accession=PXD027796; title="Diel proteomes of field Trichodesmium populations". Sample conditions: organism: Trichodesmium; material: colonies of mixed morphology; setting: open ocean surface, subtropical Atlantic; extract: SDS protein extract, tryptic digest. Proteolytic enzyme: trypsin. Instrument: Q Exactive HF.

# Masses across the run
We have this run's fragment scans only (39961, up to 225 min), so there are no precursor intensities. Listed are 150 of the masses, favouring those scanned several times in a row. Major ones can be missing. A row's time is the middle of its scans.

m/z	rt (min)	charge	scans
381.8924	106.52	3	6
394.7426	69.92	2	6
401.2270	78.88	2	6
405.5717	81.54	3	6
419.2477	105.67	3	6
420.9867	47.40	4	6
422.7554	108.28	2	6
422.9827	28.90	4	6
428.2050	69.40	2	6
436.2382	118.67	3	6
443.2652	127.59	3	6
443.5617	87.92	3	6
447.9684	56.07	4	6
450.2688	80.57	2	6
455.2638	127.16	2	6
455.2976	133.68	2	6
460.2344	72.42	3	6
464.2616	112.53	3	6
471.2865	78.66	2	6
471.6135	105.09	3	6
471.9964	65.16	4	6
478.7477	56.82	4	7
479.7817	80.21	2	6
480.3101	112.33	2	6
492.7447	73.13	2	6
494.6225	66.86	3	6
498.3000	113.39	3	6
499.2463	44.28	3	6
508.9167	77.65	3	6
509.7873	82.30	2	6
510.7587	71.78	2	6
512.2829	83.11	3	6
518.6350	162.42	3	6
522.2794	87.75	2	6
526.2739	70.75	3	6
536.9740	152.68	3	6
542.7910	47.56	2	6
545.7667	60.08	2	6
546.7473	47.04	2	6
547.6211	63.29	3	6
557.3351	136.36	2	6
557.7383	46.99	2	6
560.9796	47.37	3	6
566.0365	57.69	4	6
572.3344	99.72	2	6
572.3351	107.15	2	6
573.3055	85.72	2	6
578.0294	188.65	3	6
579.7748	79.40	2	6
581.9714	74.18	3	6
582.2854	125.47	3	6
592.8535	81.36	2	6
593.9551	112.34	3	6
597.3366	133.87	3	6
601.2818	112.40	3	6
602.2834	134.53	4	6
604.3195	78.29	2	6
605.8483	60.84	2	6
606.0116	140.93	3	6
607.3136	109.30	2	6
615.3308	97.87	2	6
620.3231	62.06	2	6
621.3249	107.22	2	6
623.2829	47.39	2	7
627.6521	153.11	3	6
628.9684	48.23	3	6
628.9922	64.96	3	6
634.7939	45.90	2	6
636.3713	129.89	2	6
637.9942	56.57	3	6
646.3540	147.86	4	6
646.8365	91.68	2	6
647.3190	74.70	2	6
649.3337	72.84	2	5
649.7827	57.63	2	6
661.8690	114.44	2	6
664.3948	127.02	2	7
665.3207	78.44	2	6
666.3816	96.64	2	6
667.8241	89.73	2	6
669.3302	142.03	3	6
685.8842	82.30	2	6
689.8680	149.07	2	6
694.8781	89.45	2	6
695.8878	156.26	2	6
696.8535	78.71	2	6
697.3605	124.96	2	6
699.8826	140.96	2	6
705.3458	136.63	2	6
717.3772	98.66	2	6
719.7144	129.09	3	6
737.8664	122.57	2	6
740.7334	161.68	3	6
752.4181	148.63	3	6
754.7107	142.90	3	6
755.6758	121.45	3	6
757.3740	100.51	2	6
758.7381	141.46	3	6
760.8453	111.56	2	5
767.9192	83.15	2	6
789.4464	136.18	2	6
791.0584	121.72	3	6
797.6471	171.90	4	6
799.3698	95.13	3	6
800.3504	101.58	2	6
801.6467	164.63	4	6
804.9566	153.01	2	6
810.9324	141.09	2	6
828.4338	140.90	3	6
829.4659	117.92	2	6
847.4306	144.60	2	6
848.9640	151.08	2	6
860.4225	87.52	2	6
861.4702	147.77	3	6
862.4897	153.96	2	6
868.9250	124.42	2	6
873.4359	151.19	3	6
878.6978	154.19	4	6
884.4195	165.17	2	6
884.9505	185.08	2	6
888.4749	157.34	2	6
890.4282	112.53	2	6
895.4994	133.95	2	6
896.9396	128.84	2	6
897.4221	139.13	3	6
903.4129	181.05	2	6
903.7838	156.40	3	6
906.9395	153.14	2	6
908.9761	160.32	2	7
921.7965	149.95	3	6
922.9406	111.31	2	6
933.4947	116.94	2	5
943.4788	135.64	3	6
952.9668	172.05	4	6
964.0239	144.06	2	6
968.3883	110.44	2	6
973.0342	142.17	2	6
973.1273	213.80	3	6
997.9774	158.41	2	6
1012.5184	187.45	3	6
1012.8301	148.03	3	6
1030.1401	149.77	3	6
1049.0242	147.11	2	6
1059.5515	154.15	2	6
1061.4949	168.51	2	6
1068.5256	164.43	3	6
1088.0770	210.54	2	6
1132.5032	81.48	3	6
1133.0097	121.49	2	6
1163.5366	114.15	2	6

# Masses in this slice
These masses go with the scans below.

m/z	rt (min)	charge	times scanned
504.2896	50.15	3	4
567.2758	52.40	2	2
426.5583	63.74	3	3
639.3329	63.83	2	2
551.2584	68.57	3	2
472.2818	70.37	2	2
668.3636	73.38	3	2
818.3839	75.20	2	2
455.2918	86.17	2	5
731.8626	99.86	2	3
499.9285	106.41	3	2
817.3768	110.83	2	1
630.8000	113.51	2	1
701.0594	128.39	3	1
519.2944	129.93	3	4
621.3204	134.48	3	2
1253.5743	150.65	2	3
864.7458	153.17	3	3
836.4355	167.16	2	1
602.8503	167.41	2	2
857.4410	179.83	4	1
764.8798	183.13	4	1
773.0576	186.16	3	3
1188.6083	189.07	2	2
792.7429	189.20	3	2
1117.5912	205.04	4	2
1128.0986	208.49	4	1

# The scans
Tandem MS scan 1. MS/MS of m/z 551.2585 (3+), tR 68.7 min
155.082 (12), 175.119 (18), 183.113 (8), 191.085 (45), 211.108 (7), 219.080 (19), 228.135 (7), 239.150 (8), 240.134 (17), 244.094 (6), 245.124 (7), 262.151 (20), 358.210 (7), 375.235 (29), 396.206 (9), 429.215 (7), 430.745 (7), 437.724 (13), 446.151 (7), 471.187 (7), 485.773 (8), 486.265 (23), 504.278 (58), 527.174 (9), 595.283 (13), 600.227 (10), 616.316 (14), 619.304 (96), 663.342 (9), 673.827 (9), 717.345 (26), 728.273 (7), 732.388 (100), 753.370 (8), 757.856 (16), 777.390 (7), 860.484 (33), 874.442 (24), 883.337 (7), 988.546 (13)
Leading candidate: M[Oxidation]ASDNEQKLDELSR (confidence 99%)
Matched peaks: {"155.08": "b2-64", "175.12": "y1", "191.09": "a2", "219.08": "b2", "244.09": "NE internal", "245.12": "y2-17", "262.15": "y2", "358.21": "y3-17", "375.24": "y3", "430.75": "y7(2+)", "446.15": "SDNE internal", "485.77": "y8-18(2+)", "486.27": "y4-18", "504.28": "y4", "600.23": "b6-64", "616.32": "y10(2+)", "619.30": "y5", "673.83": "y11(2+)", "717.35": "y12(2+)", "732.39": "y6", "860.48": "y7", "988.55": "y8"}

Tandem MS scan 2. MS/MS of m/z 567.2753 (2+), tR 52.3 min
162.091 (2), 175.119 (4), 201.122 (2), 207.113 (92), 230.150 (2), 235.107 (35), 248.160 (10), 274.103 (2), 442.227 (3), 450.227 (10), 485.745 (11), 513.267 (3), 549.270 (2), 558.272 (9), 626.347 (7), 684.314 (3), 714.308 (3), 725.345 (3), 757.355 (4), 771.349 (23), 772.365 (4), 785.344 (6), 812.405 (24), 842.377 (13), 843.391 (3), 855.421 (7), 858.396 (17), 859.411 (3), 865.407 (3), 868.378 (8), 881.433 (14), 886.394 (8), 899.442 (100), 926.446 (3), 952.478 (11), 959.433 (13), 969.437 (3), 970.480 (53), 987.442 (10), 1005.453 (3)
Leading candidate: unassigned

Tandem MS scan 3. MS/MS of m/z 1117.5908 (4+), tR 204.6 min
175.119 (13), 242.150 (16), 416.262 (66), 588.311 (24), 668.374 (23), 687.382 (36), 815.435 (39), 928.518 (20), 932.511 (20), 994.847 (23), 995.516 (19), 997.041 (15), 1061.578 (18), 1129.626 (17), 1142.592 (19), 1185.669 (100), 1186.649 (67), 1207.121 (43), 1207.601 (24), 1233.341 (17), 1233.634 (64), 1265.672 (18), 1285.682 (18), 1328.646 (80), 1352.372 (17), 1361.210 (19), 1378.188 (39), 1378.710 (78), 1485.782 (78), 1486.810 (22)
Leading candidate: VSIRPDEISQIIRDQIEQYEQDVKVSNVGTVLQVGDGIAR (confidence 90%)
Matched peaks: {"175.12": "y1", "242.15": "QI internal", "416.26": "y4", "588.31": "y6", "668.37": "b6", "687.38": "y7", "815.44": "y8", "928.52": "y9", "932.51": "b16(2+)", "994.85": "b25(3+)", "997.04": "b17(2+)", "1142.59": "b19(2+)", "1185.67": "y12", "1207.12": "b20(2+)", "1328.65": "b22(2+)", "1378.19": "b23(2+)", "1485.78": "y15"}

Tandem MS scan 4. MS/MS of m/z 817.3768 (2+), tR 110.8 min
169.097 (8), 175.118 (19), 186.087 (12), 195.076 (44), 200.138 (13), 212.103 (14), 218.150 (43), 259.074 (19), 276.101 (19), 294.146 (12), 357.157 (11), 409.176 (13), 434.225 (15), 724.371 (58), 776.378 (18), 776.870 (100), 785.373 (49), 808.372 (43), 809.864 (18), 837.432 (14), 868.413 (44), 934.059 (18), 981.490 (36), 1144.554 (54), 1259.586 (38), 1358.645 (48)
Leading candidate: not identified

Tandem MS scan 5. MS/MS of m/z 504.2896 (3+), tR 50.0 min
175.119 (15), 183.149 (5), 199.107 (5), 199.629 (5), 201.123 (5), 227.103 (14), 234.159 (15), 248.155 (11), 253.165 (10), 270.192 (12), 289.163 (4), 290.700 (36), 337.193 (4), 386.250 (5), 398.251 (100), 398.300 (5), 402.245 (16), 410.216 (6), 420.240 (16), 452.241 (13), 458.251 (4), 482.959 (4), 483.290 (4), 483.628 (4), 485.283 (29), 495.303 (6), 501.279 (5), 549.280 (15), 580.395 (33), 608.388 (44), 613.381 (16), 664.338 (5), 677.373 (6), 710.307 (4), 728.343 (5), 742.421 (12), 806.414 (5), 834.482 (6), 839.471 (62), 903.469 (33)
Leading candidate: IRQPIPEKM[Oxidation]INR (confidence 99%)
Matched peaks: {"175.12": "y1", "199.11": "PE-28 internal", "199.63": "b3(2+)", "227.10": "PE internal", "248.16": "b4(2+)", "253.17": "b2-17", "270.19": "b2", "289.16": "y2", "398.25": "b3", "402.25": "y3", "420.24": "y7-64(2+)", "452.24": "y7(2+)", "482.96": "prec-64(3+)", "483.29": "prec-64(3+) M+1", "483.63": "prec-64(3+) M+2", "485.28": "y4-64", "495.30": "b4", "549.28": "y4", "580.40": "a5", "608.39": "b5", "613.38": "y5-64", "677.37": "y5", "742.42": "y6-64", "806.41": "y6", "834.48": "b7", "839.47": "y7-64", "903.47": "y7"}

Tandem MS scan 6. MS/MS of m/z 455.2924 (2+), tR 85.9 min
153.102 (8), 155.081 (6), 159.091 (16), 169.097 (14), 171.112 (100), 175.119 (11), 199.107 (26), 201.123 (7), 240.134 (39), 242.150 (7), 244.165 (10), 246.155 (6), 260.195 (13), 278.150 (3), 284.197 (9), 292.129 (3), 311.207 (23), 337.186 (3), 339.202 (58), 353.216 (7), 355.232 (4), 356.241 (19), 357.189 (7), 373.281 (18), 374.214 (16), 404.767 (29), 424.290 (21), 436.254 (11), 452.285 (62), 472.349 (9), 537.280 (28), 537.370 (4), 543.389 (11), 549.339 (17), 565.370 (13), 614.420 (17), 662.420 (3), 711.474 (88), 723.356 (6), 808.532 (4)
Leading candidate: TPPAAVLIK (confidence 98%)
Matched peaks: {"169.10": "PA internal", "171.11": "a2", "199.11": "b2", "240.13": "PAA internal", "242.15": "AAV internal", "260.20": "y2", "278.15": "b3-18", "284.20": "AVL internal", "337.19": "PPAA internal", "339.20": "PAAV internal", "355.23": "AAVL internal", "356.24": "y7(2+)", "373.28": "y3", "404.77": "y8(2+)", "436.25": "PPAAV internal", "452.29": "PAAVL internal", "472.35": "y4", "543.39": "y5", "549.34": "PPAAVL internal", "565.37": "PAAVLI internal", "614.42": "y6", "711.47": "y7", "808.53": "y8"}

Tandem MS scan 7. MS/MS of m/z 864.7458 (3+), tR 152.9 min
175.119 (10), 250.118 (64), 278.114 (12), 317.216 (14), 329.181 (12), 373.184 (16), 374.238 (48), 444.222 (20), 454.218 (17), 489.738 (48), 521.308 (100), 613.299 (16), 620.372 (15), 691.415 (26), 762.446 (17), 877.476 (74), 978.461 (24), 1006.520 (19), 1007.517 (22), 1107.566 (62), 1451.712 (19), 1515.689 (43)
Leading candidate: NYKEPFQAVSSSM[Oxidation]TEDAAVFGGLK (confidence 99%)
Matched peaks: {"250.12": "a2", "278.11": "b2", "317.22": "y3", "373.18": "PFQ internal", "374.24": "y4", "444.22": "PFQA internal", "454.22": "b7(2+)", "489.74": "b8(2+)", "521.31": "y5", "620.37": "y6", "691.42": "y7", "762.45": "y8", "877.48": "y9", "978.46": "b8", "1006.52": "y10", "1007.52": "y10 M+1", "1107.57": "y11", "1515.69": "y15"}

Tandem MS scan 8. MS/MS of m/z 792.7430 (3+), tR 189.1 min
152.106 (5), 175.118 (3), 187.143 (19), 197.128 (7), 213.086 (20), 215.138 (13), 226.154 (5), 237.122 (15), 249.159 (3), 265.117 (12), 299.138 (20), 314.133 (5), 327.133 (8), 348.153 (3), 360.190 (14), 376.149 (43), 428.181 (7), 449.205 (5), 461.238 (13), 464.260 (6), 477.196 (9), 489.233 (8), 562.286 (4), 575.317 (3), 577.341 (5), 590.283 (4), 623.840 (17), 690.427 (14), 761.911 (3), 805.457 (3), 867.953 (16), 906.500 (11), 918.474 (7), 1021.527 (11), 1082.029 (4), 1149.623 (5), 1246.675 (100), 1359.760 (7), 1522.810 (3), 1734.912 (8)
Leading candidate: LTYYTPDYIPKDTDLLAAFR (confidence 99%)
Matched peaks: {"175.12": "y1", "187.14": "a2", "197.13": "b2-18", "213.09": "PD internal", "215.14": "b2", "226.15": "PK internal", "237.12": "TY-28 internal", "265.12": "TY internal", "299.14": "YY-28 internal", "314.13": "TPD internal", "327.13": "YY internal", "360.19": "b3-18", "376.15": "PDY internal", "428.18": "TYY internal", "464.26": "y4", "477.20": "YTPD internal", "489.23": "PDYI internal", "575.32": "y10(2+)", "577.34": "y5", "623.84": "y11(2+)", "690.43": "y6", "761.91": "y13(2+)", "805.46": "y7", "867.95": "y15(2+)", "906.50": "y8", "918.47": "y16(2+)", "1021.53": "y9", "1149.62": "y10", "1246.68": "y11", "1359.76": "y12", "1522.81": "y13", "1734.91": "y15"}

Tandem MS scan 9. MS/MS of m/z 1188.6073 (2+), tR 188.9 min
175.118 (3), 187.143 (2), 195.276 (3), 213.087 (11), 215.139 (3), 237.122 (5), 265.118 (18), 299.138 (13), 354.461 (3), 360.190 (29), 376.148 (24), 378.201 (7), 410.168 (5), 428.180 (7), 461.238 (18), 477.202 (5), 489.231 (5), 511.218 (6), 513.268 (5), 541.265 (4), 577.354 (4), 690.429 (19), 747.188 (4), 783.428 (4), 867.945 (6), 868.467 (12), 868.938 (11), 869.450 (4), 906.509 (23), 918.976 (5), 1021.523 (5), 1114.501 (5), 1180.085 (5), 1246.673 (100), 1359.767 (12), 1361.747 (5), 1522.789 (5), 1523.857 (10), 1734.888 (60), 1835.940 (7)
The same neutral mass as scan 8, at another charge and at about the same time. The peaks in common include scan 8's y5, y6, y8, y9, y11, y12, y15 and y15(2+).
Leading candidate: LTYYTPDYIPKDTDLLAAFR (confidence 99%)
Matched peaks: {"175.12": "y1", "187.14": "a2", "213.09": "PD internal", "215.14": "b2", "237.12": "TY-28 internal", "265.12": "TY internal", "360.19": "b3-18", "376.15": "PDY internal", "378.20": "b3", "410.17": "TYY-18 internal", "428.18": "TYY internal", "489.23": "PDYI internal", "513.27": "a4", "541.27": "b4", "577.35": "y5", "690.43": "y6", "867.95": "y15(2+)", "906.51": "y8", "1021.52": "y9", "1180.09": "prec-17(2+)", "1246.67": "y11", "1359.77": "y12", "1734.89": "y15", "1835.94": "y16"}

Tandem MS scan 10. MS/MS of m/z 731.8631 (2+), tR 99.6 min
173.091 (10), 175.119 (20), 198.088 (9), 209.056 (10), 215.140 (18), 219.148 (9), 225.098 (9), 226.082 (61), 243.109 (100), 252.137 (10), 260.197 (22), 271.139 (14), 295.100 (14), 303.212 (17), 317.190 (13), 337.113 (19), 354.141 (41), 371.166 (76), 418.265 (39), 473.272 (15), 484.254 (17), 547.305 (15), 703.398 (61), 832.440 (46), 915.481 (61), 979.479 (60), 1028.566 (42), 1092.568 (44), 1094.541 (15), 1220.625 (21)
Leading candidate: NQQIM[Oxidation]EGVESALK (confidence 99%)
Matched peaks: {"225.10": "b2-18", "226.08": "b2-17", "243.11": "b2", "260.20": "y2", "354.14": "b3-17", "371.17": "b3", "418.27": "y4", "484.25": "b4", "547.31": "y5", "703.40": "y7", "832.44": "y8", "915.48": "y9-64", "979.48": "y9", "1028.57": "y10-64", "1092.57": "y10", "1220.63": "y11"}

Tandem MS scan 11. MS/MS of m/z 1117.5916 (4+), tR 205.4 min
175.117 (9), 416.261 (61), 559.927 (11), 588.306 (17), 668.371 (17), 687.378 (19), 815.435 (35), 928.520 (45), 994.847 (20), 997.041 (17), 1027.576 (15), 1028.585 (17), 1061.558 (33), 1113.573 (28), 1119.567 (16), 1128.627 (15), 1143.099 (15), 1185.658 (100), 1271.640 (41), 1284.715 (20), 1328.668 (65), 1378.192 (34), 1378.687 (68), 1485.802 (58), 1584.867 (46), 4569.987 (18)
The same precursor as scan 3. Shared peaks include scan 3's y1, y4, y6, y7, y8, y9, y12 and y15.
Leading candidate: VSIRPDEISQIIRDQIEQYEQDVKVSNVGTVLQVGDGIAR (confidence 90%)
Matched peaks: {"175.12": "y1", "416.26": "y4", "588.31": "y6", "668.37": "b6", "687.38": "y7", "815.44": "y8", "928.52": "y9", "994.85": "b25(3+)", "997.04": "b17(2+)", "1027.58": "y10", "1028.59": "y10 M+1", "1128.63": "y11", "1185.66": "y12", "1284.72": "y13", "1328.67": "b22(2+)", "1378.19": "b23(2+)", "1378.69": "b23(2+) M+1", "1485.80": "y15", "1584.87": "y16"}

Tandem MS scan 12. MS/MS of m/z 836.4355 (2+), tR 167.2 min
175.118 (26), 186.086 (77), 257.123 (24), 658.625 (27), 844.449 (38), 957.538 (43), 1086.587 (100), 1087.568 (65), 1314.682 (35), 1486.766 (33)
Leading candidate: GQATDIEIEANEILR (confidence 90%)
Matched peaks: {"175.12": "y1", "186.09": "b2", "257.12": "b3", "844.45": "y7", "957.54": "y8", "1314.68": "y11", "1486.77": "y13"}

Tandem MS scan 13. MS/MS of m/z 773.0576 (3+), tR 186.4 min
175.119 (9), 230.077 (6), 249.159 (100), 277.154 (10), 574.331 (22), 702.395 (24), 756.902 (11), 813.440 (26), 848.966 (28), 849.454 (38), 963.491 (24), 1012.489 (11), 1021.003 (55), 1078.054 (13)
Leading candidate: YLDNDALGRLSSYFQTGQLR (confidence 90%)
Matched peaks: {"175.12": "y1", "230.08": "DN internal", "249.16": "a2", "277.15": "b2", "574.33": "y5", "702.40": "y6", "756.90": "y13(2+)", "813.44": "y14(2+)", "848.97": "y15(2+)", "849.45": "y7", "963.49": "y17(2+)", "1012.49": "y18-17(2+)", "1021.00": "y18(2+)"}

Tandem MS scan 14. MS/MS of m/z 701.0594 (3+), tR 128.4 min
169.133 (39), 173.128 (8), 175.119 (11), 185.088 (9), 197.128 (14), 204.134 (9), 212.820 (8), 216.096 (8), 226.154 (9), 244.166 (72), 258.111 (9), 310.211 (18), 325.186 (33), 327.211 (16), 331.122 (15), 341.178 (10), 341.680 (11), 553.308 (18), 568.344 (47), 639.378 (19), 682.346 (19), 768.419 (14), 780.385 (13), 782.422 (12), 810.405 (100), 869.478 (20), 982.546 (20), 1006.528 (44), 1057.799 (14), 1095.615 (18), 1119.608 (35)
Leading candidate: RVAPEEQPVLLTEAPLNPK (confidence 99%)
Matched peaks: {"169.13": "PV-28 internal", "197.13": "PV internal", "226.15": "y2-18", "244.17": "y2", "310.21": "PVL internal", "325.19": "QPV internal", "327.21": "b3", "341.18": "y3-17", "341.68": "b6(2+)", "553.31": "b5", "568.34": "y5", "639.38": "y6", "682.35": "b6", "768.42": "y7", "810.41": "b7", "869.48": "y8", "982.55": "y9", "1006.53": "b9", "1095.62": "y10", "1119.61": "b10"}

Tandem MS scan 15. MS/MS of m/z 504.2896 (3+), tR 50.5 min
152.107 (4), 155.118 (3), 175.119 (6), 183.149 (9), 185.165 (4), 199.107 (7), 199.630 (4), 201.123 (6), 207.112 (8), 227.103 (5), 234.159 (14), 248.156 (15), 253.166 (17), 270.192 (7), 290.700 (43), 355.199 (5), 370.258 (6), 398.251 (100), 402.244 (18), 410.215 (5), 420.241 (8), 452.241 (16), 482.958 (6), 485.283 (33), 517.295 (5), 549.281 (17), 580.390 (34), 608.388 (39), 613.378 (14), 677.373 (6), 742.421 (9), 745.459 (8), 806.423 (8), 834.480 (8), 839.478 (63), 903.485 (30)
Same precursor as scan 5. Recurring here: that scan's b7, y1, y3, y4, y5, y6, y7 and y7(2+).
Leading candidate: IRQPIPEKM[Oxidation]INR (confidence 99%)
Matched peaks: {"175.12": "y1", "199.11": "PE-28 internal", "199.63": "b3(2+)", "227.10": "PE internal", "248.16": "b4(2+)", "253.17": "b2-17", "270.19": "b2", "355.20": "PEK internal", "370.26": "a3", "398.25": "b3", "402.24": "y3", "420.24": "y7-64(2+)", "452.24": "y7(2+)", "482.96": "prec-64(3+)", "485.28": "y4-64", "549.28": "y4", "580.39": "a5", "608.39": "b5", "613.38": "y5-64", "677.37": "y5", "742.42": "y6-64", "806.42": "y6", "834.48": "b7", "839.48": "y7-64", "903.49": "y7"}

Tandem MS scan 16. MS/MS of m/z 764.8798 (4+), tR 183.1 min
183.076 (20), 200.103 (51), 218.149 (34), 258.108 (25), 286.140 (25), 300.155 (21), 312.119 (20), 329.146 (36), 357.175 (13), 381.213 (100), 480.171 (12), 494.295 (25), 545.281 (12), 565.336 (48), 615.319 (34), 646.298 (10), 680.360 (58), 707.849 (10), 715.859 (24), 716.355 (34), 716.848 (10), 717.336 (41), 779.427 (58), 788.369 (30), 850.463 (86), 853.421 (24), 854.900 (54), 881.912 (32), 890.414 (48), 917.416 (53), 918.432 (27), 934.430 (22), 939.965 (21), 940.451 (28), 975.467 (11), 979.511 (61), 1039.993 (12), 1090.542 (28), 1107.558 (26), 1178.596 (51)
Leading candidate: AAARM[Oxidation]EAAEKLASNYDAVAQEAVDAIYAK (confidence 99%)
Matched peaks: {"200.10": "AQ internal", "218.15": "y2", "258.11": "QE internal", "286.14": "DAV internal", "300.16": "EAV internal", "329.15": "AQE internal", "357.18": "DAVA internal", "381.21": "y3", "480.17": "SNYD internal", "494.30": "y4", "545.28": "y10-18(2+)", "565.34": "y5", "615.32": "b12(2+)", "646.30": "b6", "680.36": "y6", "715.86": "b14(2+)", "716.36": "b14(2+) M+1", "717.34": "b7", "779.43": "y7", "788.37": "b8", "850.46": "y8", "854.90": "b16(2+)", "881.91": "b17-17(2+)", "890.41": "b17(2+)", "917.42": "b9", "939.97": "b18(2+)", "975.47": "b19(2+)", "979.51": "y9", "1090.54": "y10-17", "1107.56": "y10", "1178.60": "y11"}

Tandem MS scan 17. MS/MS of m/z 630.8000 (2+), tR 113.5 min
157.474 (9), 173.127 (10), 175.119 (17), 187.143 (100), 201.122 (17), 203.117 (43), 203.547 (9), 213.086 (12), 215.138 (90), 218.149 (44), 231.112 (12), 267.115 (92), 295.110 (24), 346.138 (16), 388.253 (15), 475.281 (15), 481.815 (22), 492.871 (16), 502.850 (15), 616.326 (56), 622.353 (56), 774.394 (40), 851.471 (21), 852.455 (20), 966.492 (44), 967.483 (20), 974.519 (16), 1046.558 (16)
Leading candidate: M[Oxidation]FDTQFSGIAK (confidence 99%)
Matched peaks: {"201.12": "y2-17", "218.15": "y2", "231.11": "b2-64", "267.12": "a2", "295.11": "b2", "346.14": "b3-64", "388.25": "y4", "475.28": "y5", "622.35": "y6", "851.47": "y8", "966.49": "y9"}

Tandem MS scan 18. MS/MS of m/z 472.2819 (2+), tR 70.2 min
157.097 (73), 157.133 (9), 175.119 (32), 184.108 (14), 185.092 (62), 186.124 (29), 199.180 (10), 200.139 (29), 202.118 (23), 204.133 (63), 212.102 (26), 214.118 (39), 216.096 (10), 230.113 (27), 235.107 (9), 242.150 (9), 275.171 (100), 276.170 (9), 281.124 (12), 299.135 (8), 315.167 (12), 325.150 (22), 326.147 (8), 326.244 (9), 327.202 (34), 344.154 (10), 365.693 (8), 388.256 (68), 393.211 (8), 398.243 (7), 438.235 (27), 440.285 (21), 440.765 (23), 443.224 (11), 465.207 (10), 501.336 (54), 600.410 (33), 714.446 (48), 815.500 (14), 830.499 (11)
Leading candidate: [Carbamidomethyl]-ATNVLLAGK (confidence 85%)
Matched peaks: {"186.12": "y2-18", "202.12": "a2", "204.13": "y2", "212.10": "b2-18", "214.12": "NV internal", "216.10": "TN internal", "230.11": "b2", "242.15": "LAG internal", "275.17": "y3", "315.17": "TNV internal", "326.15": "b3-18", "326.24": "VLL internal", "327.20": "NVL internal", "344.15": "b3", "388.26": "y4", "440.29": "NVLL internal", "443.22": "b4", "501.34": "y5", "600.41": "y6", "714.45": "y7", "815.50": "y8"}

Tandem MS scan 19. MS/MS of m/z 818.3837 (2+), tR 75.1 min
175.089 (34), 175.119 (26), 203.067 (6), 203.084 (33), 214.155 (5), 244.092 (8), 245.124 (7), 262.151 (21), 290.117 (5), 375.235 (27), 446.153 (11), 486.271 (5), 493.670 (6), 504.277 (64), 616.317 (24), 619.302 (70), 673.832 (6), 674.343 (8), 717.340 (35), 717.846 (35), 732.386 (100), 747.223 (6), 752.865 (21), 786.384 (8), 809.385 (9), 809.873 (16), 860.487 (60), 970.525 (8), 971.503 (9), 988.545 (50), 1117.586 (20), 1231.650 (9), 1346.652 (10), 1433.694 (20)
Relative to scan 1, this peptide measures about 16.00 Da lighter. The peaks in common include scan 1's y4, y5, y6, y7, y8, y10(2+), y11(2+) and y12(2+). Shifted by that mass: scan 1's b2 to 203.08.
Leading candidate: MASDNEQKLDELSR (confidence 99%)
Matched peaks: {"175.09": "a2", "175.12": "y1", "203.07": "SD internal", "203.08": "b2", "244.09": "NE internal", "245.12": "y2-17", "262.15": "y2", "290.12": "b3", "375.24": "y3", "446.15": "SDNE internal", "486.27": "y4-18", "504.28": "y4", "616.32": "y10(2+)", "619.30": "y5", "673.83": "y11(2+)", "717.34": "y12(2+)", "717.85": "y12(2+) M+1", "732.39": "y6", "752.87": "y13(2+)", "809.39": "prec-18(2+)", "809.87": "prec-17(2+)", "860.49": "y7", "970.53": "y8-18", "971.50": "y8-17", "988.55": "y8", "1117.59": "y9", "1346.65": "y11", "1433.69": "y12"}

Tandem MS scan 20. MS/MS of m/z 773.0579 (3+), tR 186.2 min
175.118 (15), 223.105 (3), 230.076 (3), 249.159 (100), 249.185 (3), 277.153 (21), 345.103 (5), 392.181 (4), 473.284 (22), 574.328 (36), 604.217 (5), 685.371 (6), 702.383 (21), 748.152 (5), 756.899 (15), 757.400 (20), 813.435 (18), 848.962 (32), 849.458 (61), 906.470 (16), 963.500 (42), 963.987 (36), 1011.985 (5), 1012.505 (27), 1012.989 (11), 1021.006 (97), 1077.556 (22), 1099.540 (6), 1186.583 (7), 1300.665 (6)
The same precursor as scan 13 and at about the same time. The peaks in common include that scan's y5, y6, y7, y13(2+), y14(2+), y15(2+), y17(2+) and y18(2+).
Leading candidate: YLDNDALGRLSSYFQTGQLR (confidence 99%)
Matched peaks: {"175.12": "y1", "230.08": "DN internal", "249.16": "a2", "277.15": "b2", "345.10": "DND internal", "392.18": "b3", "473.28": "y4", "574.33": "y5", "604.22": "b5-17", "685.37": "y6-17", "702.38": "y6", "756.90": "y13(2+)", "757.40": "y13(2+) M+1", "813.44": "y14(2+)", "848.96": "y15(2+)", "849.46": "y7", "906.47": "y16(2+)", "963.50": "y17(2+)", "1011.99": "y18-18(2+)", "1012.51": "y8", "1021.01": "y18(2+)", "1077.56": "y19(2+)", "1099.54": "y9", "1186.58": "y10"}

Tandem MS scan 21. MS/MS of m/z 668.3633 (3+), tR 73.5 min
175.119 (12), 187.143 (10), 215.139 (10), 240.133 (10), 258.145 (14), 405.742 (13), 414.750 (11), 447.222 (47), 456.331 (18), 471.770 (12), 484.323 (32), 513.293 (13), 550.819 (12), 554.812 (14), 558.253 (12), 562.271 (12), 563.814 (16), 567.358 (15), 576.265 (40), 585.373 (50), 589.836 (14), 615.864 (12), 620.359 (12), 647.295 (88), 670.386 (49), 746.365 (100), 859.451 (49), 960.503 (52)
Leading candidate: RITITKDNTTIVAEGNEK (confidence 99%)
Matched peaks: {"187.14": "IT-28 internal", "215.14": "IT internal", "258.15": "y2-18", "405.74": "b7-18(2+)", "414.75": "b7(2+)", "447.22": "y4", "456.33": "a4", "471.77": "b8(2+)", "484.32": "b4", "513.29": "b9-18(2+)", "558.25": "y5-18", "563.81": "b10-18(2+)", "567.36": "b5-18", "576.27": "y5", "585.37": "b5", "620.36": "b11-18(2+)", "647.30": "y6", "670.39": "b12-17(2+)", "746.37": "y7", "859.45": "y8", "960.50": "y9"}

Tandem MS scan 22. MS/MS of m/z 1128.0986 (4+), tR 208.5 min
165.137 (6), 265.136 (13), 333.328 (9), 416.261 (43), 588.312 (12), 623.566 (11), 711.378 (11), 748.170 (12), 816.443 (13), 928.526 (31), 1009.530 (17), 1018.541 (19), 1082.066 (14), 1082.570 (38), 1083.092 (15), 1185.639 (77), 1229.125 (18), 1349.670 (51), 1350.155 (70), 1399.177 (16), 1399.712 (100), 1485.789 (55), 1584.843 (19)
Relative to scan 11, the neutral mass is about 42.03 Da heavier. Recurring here: scan 11's y4, y6, y9, y12, y15 and y16. Shifted by that mass, divided by the ion's charge: scan 11's b22(2+) to 1349.67, b23(2+) to 1399.18.
Leading candidate: [Acetyl]-VSIRPDEISQIIRDQIEQYEQDVKVSNVGTVLQVGDGIAR (confidence 60%)
Matched peaks: {"416.26": "y4", "588.31": "y6", "928.53": "y9", "1009.53": "b17-17(2+)", "1082.07": "b18(2+)", "1185.64": "y12", "1229.13": "y23-18(2+)", "1349.67": "b22(2+)", "1399.18": "b23(2+)", "1485.79": "y15", "1584.84": "y16"}

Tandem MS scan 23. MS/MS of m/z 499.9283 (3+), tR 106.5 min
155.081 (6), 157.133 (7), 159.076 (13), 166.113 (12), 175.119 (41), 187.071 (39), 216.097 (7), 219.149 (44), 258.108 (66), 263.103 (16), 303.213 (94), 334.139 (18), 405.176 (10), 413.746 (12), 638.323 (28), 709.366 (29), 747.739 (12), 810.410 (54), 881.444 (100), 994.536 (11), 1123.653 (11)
Leading candidate: VFDAAIATAYGDKR (confidence 99%)
Matched peaks: {"159.08": "DA-28 internal", "175.12": "y1", "187.07": "DA internal", "219.15": "a2", "258.11": "DAA internal", "263.10": "FD internal", "303.21": "y2", "334.14": "FDA internal", "405.18": "FDAA internal", "638.32": "y5", "709.37": "y6", "810.41": "y7", "881.44": "y8", "994.54": "y9"}

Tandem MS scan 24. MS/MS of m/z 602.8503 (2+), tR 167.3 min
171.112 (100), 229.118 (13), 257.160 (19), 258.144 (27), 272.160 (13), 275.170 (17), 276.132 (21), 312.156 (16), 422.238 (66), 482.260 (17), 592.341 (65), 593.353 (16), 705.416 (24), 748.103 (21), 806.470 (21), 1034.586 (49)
Leading candidate: AVLDTLGLFQK (confidence 99%)
Matched peaks: {"171.11": "b2", "229.12": "LD internal", "257.16": "y2-18", "258.14": "y2-17", "272.16": "TLG internal", "275.17": "y2", "276.13": "FQ internal", "422.24": "y3", "482.26": "b5-18", "592.34": "y5", "705.42": "y6", "806.47": "y7", "1034.59": "y9"}

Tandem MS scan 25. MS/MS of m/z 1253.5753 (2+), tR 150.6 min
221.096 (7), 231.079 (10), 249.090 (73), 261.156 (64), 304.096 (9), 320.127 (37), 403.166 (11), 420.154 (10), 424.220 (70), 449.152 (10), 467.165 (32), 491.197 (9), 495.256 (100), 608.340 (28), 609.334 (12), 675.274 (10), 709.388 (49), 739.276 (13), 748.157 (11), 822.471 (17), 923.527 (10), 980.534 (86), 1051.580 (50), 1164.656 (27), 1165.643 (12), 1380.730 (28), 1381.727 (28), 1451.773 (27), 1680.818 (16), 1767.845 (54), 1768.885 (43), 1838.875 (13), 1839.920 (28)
Leading candidate: M[Oxidation]TAM[Oxidation]SNASDNASELAGTLTLAYNK (confidence 99%)
Matched peaks: {"221.10": "a2", "231.08": "b2-18", "249.09": "b2", "261.16": "y2", "320.13": "b3", "403.17": "b4-64", "420.15": "AM[Oxidation]SN internal", "424.22": "y3", "449.15": "b4-18", "467.17": "b4", "495.26": "y4", "608.34": "y5", "675.27": "b7-64", "709.39": "y6", "739.28": "b7", "822.47": "y7", "923.53": "y8", "980.53": "y9", "1051.58": "y10", "1164.66": "y11", "1380.73": "y13", "1381.73": "y13 M+1", "1451.77": "y14"}

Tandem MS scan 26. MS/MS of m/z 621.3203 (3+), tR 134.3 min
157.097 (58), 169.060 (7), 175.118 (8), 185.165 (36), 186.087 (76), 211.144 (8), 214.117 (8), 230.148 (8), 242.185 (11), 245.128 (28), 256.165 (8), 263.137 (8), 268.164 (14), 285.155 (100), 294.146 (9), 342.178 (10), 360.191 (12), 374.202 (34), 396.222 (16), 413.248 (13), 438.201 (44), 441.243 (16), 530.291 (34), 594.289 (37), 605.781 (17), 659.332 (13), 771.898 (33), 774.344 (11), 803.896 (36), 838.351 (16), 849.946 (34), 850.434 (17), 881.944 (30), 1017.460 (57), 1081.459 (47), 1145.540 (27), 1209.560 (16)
Leading candidate: VGVGQVIKGWDEGVGSM[Oxidation]K (confidence 99%)
Matched peaks: {"157.10": "b2", "214.12": "GVG internal", "230.15": "y2-64", "256.17": "b3", "285.16": "VGQ internal", "294.15": "y2", "342.18": "GVGQ internal", "374.20": "y4-64", "413.25": "a5", "438.20": "y4", "441.24": "b5", "530.29": "y6-64", "594.29": "y6", "659.33": "y7-64", "771.90": "y15-64(2+)", "803.90": "y15(2+)", "838.35": "y8", "849.95": "y17-64(2+)", "881.94": "y17(2+)", "1017.46": "y10-64", "1081.46": "y10", "1209.56": "y11"}

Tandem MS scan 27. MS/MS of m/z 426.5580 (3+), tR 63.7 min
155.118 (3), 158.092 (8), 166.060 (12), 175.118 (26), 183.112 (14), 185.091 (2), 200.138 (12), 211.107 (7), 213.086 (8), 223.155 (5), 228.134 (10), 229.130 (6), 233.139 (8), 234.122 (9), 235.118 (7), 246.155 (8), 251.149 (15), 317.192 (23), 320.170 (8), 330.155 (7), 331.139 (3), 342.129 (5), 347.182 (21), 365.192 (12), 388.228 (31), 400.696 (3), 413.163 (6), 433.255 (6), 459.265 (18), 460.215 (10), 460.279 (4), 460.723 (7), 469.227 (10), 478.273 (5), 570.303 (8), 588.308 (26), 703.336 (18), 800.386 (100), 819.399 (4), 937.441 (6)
Leading candidate: LNIHPDEAAAAR (confidence 99%)
Matched peaks: {"158.09": "y1-17", "175.12": "y1", "185.09": "PD-28 internal", "200.14": "a2", "211.11": "b2-17", "213.09": "PD internal", "223.16": "IH-28 internal", "228.13": "b2", "229.13": "y2-17", "235.12": "HP internal", "246.16": "y2", "251.15": "IH internal", "317.19": "y3", "342.13": "PDE internal", "365.19": "NIH internal", "388.23": "y4", "400.70": "y8(2+)", "413.16": "PDEA internal", "459.27": "y5", "469.23": "y9(2+)", "478.27": "b4", "570.30": "y6-18", "588.31": "y6", "703.34": "y7", "800.39": "y8", "819.40": "b7", "937.44": "y9"}

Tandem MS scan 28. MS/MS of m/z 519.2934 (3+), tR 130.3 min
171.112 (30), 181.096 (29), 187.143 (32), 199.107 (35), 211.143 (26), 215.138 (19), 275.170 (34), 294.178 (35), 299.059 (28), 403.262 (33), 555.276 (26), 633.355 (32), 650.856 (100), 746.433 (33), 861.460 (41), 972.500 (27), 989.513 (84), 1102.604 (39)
Leading candidate: AALPTIQDLTEKGAK (confidence 99%)
Matched peaks: {"171.11": "PT-28 internal", "181.10": "PT-18 internal", "187.14": "TI-28 internal", "199.11": "PT internal", "211.14": "LP internal", "215.14": "TI internal", "275.17": "y3", "403.26": "y4", "555.28": "PTIQD internal", "633.36": "y6", "650.86": "y12(2+)", "746.43": "y7", "861.46": "y8", "972.50": "y9-17", "989.51": "y9", "1102.60": "y10"}

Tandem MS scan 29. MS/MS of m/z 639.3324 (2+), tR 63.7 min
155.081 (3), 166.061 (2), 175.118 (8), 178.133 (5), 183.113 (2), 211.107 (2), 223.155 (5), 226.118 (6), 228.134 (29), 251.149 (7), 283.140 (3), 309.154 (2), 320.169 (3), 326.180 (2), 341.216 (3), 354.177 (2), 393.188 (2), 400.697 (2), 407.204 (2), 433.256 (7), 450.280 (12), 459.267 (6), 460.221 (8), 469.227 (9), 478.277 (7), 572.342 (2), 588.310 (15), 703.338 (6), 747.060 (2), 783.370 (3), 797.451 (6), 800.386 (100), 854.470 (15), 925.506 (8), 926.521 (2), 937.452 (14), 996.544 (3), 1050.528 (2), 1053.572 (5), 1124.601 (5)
The same neutral mass as scan 27, in a different charge state and at about the same time. Recurring here: that scan's y1, y5, y6, y7, y8, y8(2+), y9 and y9(2+).
Leading candidate: LNIHPDEAAAAR (confidence 99%)
Matched peaks: {"175.12": "y1", "211.11": "b2-17", "223.16": "IH-28 internal", "228.13": "b2", "251.15": "IH internal", "341.22": "b3", "400.70": "y8(2+)", "450.28": "a4", "459.27": "y5", "460.22": "y9-18(2+)", "469.23": "y9(2+)", "478.28": "b4", "588.31": "y6", "703.34": "y7", "800.39": "y8", "937.45": "y9", "1050.53": "y10"}

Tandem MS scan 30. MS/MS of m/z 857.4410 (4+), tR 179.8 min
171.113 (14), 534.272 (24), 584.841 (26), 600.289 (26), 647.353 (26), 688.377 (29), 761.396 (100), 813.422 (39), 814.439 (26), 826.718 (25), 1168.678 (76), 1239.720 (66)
Leading candidate: not identified

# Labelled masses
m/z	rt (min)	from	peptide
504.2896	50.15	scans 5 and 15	IRQPIPEKM[Oxidation]INR
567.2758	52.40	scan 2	unassigned
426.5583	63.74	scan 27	LNIHPDEAAAAR
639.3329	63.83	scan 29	LNIHPDEAAAAR
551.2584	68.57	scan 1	M[Oxidation]ASDNEQKLDELSR
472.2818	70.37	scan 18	[Carbamidomethyl]-ATNVLLAGK
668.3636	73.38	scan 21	RITITKDNTTIVAEGNEK
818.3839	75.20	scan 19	MASDNEQKLDELSR
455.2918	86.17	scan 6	TPPAAVLIK
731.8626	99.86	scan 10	NQQIM[Oxidation]EGVESALK
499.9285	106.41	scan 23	VFDAAIATAYGDKR
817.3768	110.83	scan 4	unassigned
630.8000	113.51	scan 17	M[Oxidation]FDTQFSGIAK
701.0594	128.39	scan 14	RVAPEEQPVLLTEAPLNPK
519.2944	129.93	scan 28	AALPTIQDLTEKGAK
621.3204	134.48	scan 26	VGVGQVIKGWDEGVGSM[Oxidation]K
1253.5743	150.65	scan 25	M[Oxidation]TAM[Oxidation]SNASDNASELAGTLTLAYNK
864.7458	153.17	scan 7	NYKEPFQAVSSSM[Oxidation]TEDAAVFGGLK
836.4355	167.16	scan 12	GQATDIEIEANEILR
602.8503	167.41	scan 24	AVLDTLGLFQK
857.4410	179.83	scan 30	unassigned
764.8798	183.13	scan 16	AAARM[Oxidation]EAAEKLASNYDAVAQEAVDAIYAK
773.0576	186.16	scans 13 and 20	YLDNDALGRLSSYFQTGQLR
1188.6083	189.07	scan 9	LTYYTPDYIPKDTDLLAAFR
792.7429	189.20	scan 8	LTYYTPDYIPKDTDLLAAFR
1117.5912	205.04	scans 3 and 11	VSIRPDEISQIIRDQIEQYEQDVKVSNVGTVLQVGDGIAR
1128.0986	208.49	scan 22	[Acetyl]-VSIRPDEISQIIRDQIEQYEQDVKVSNVGTVLQVGDGIAR (uncertain)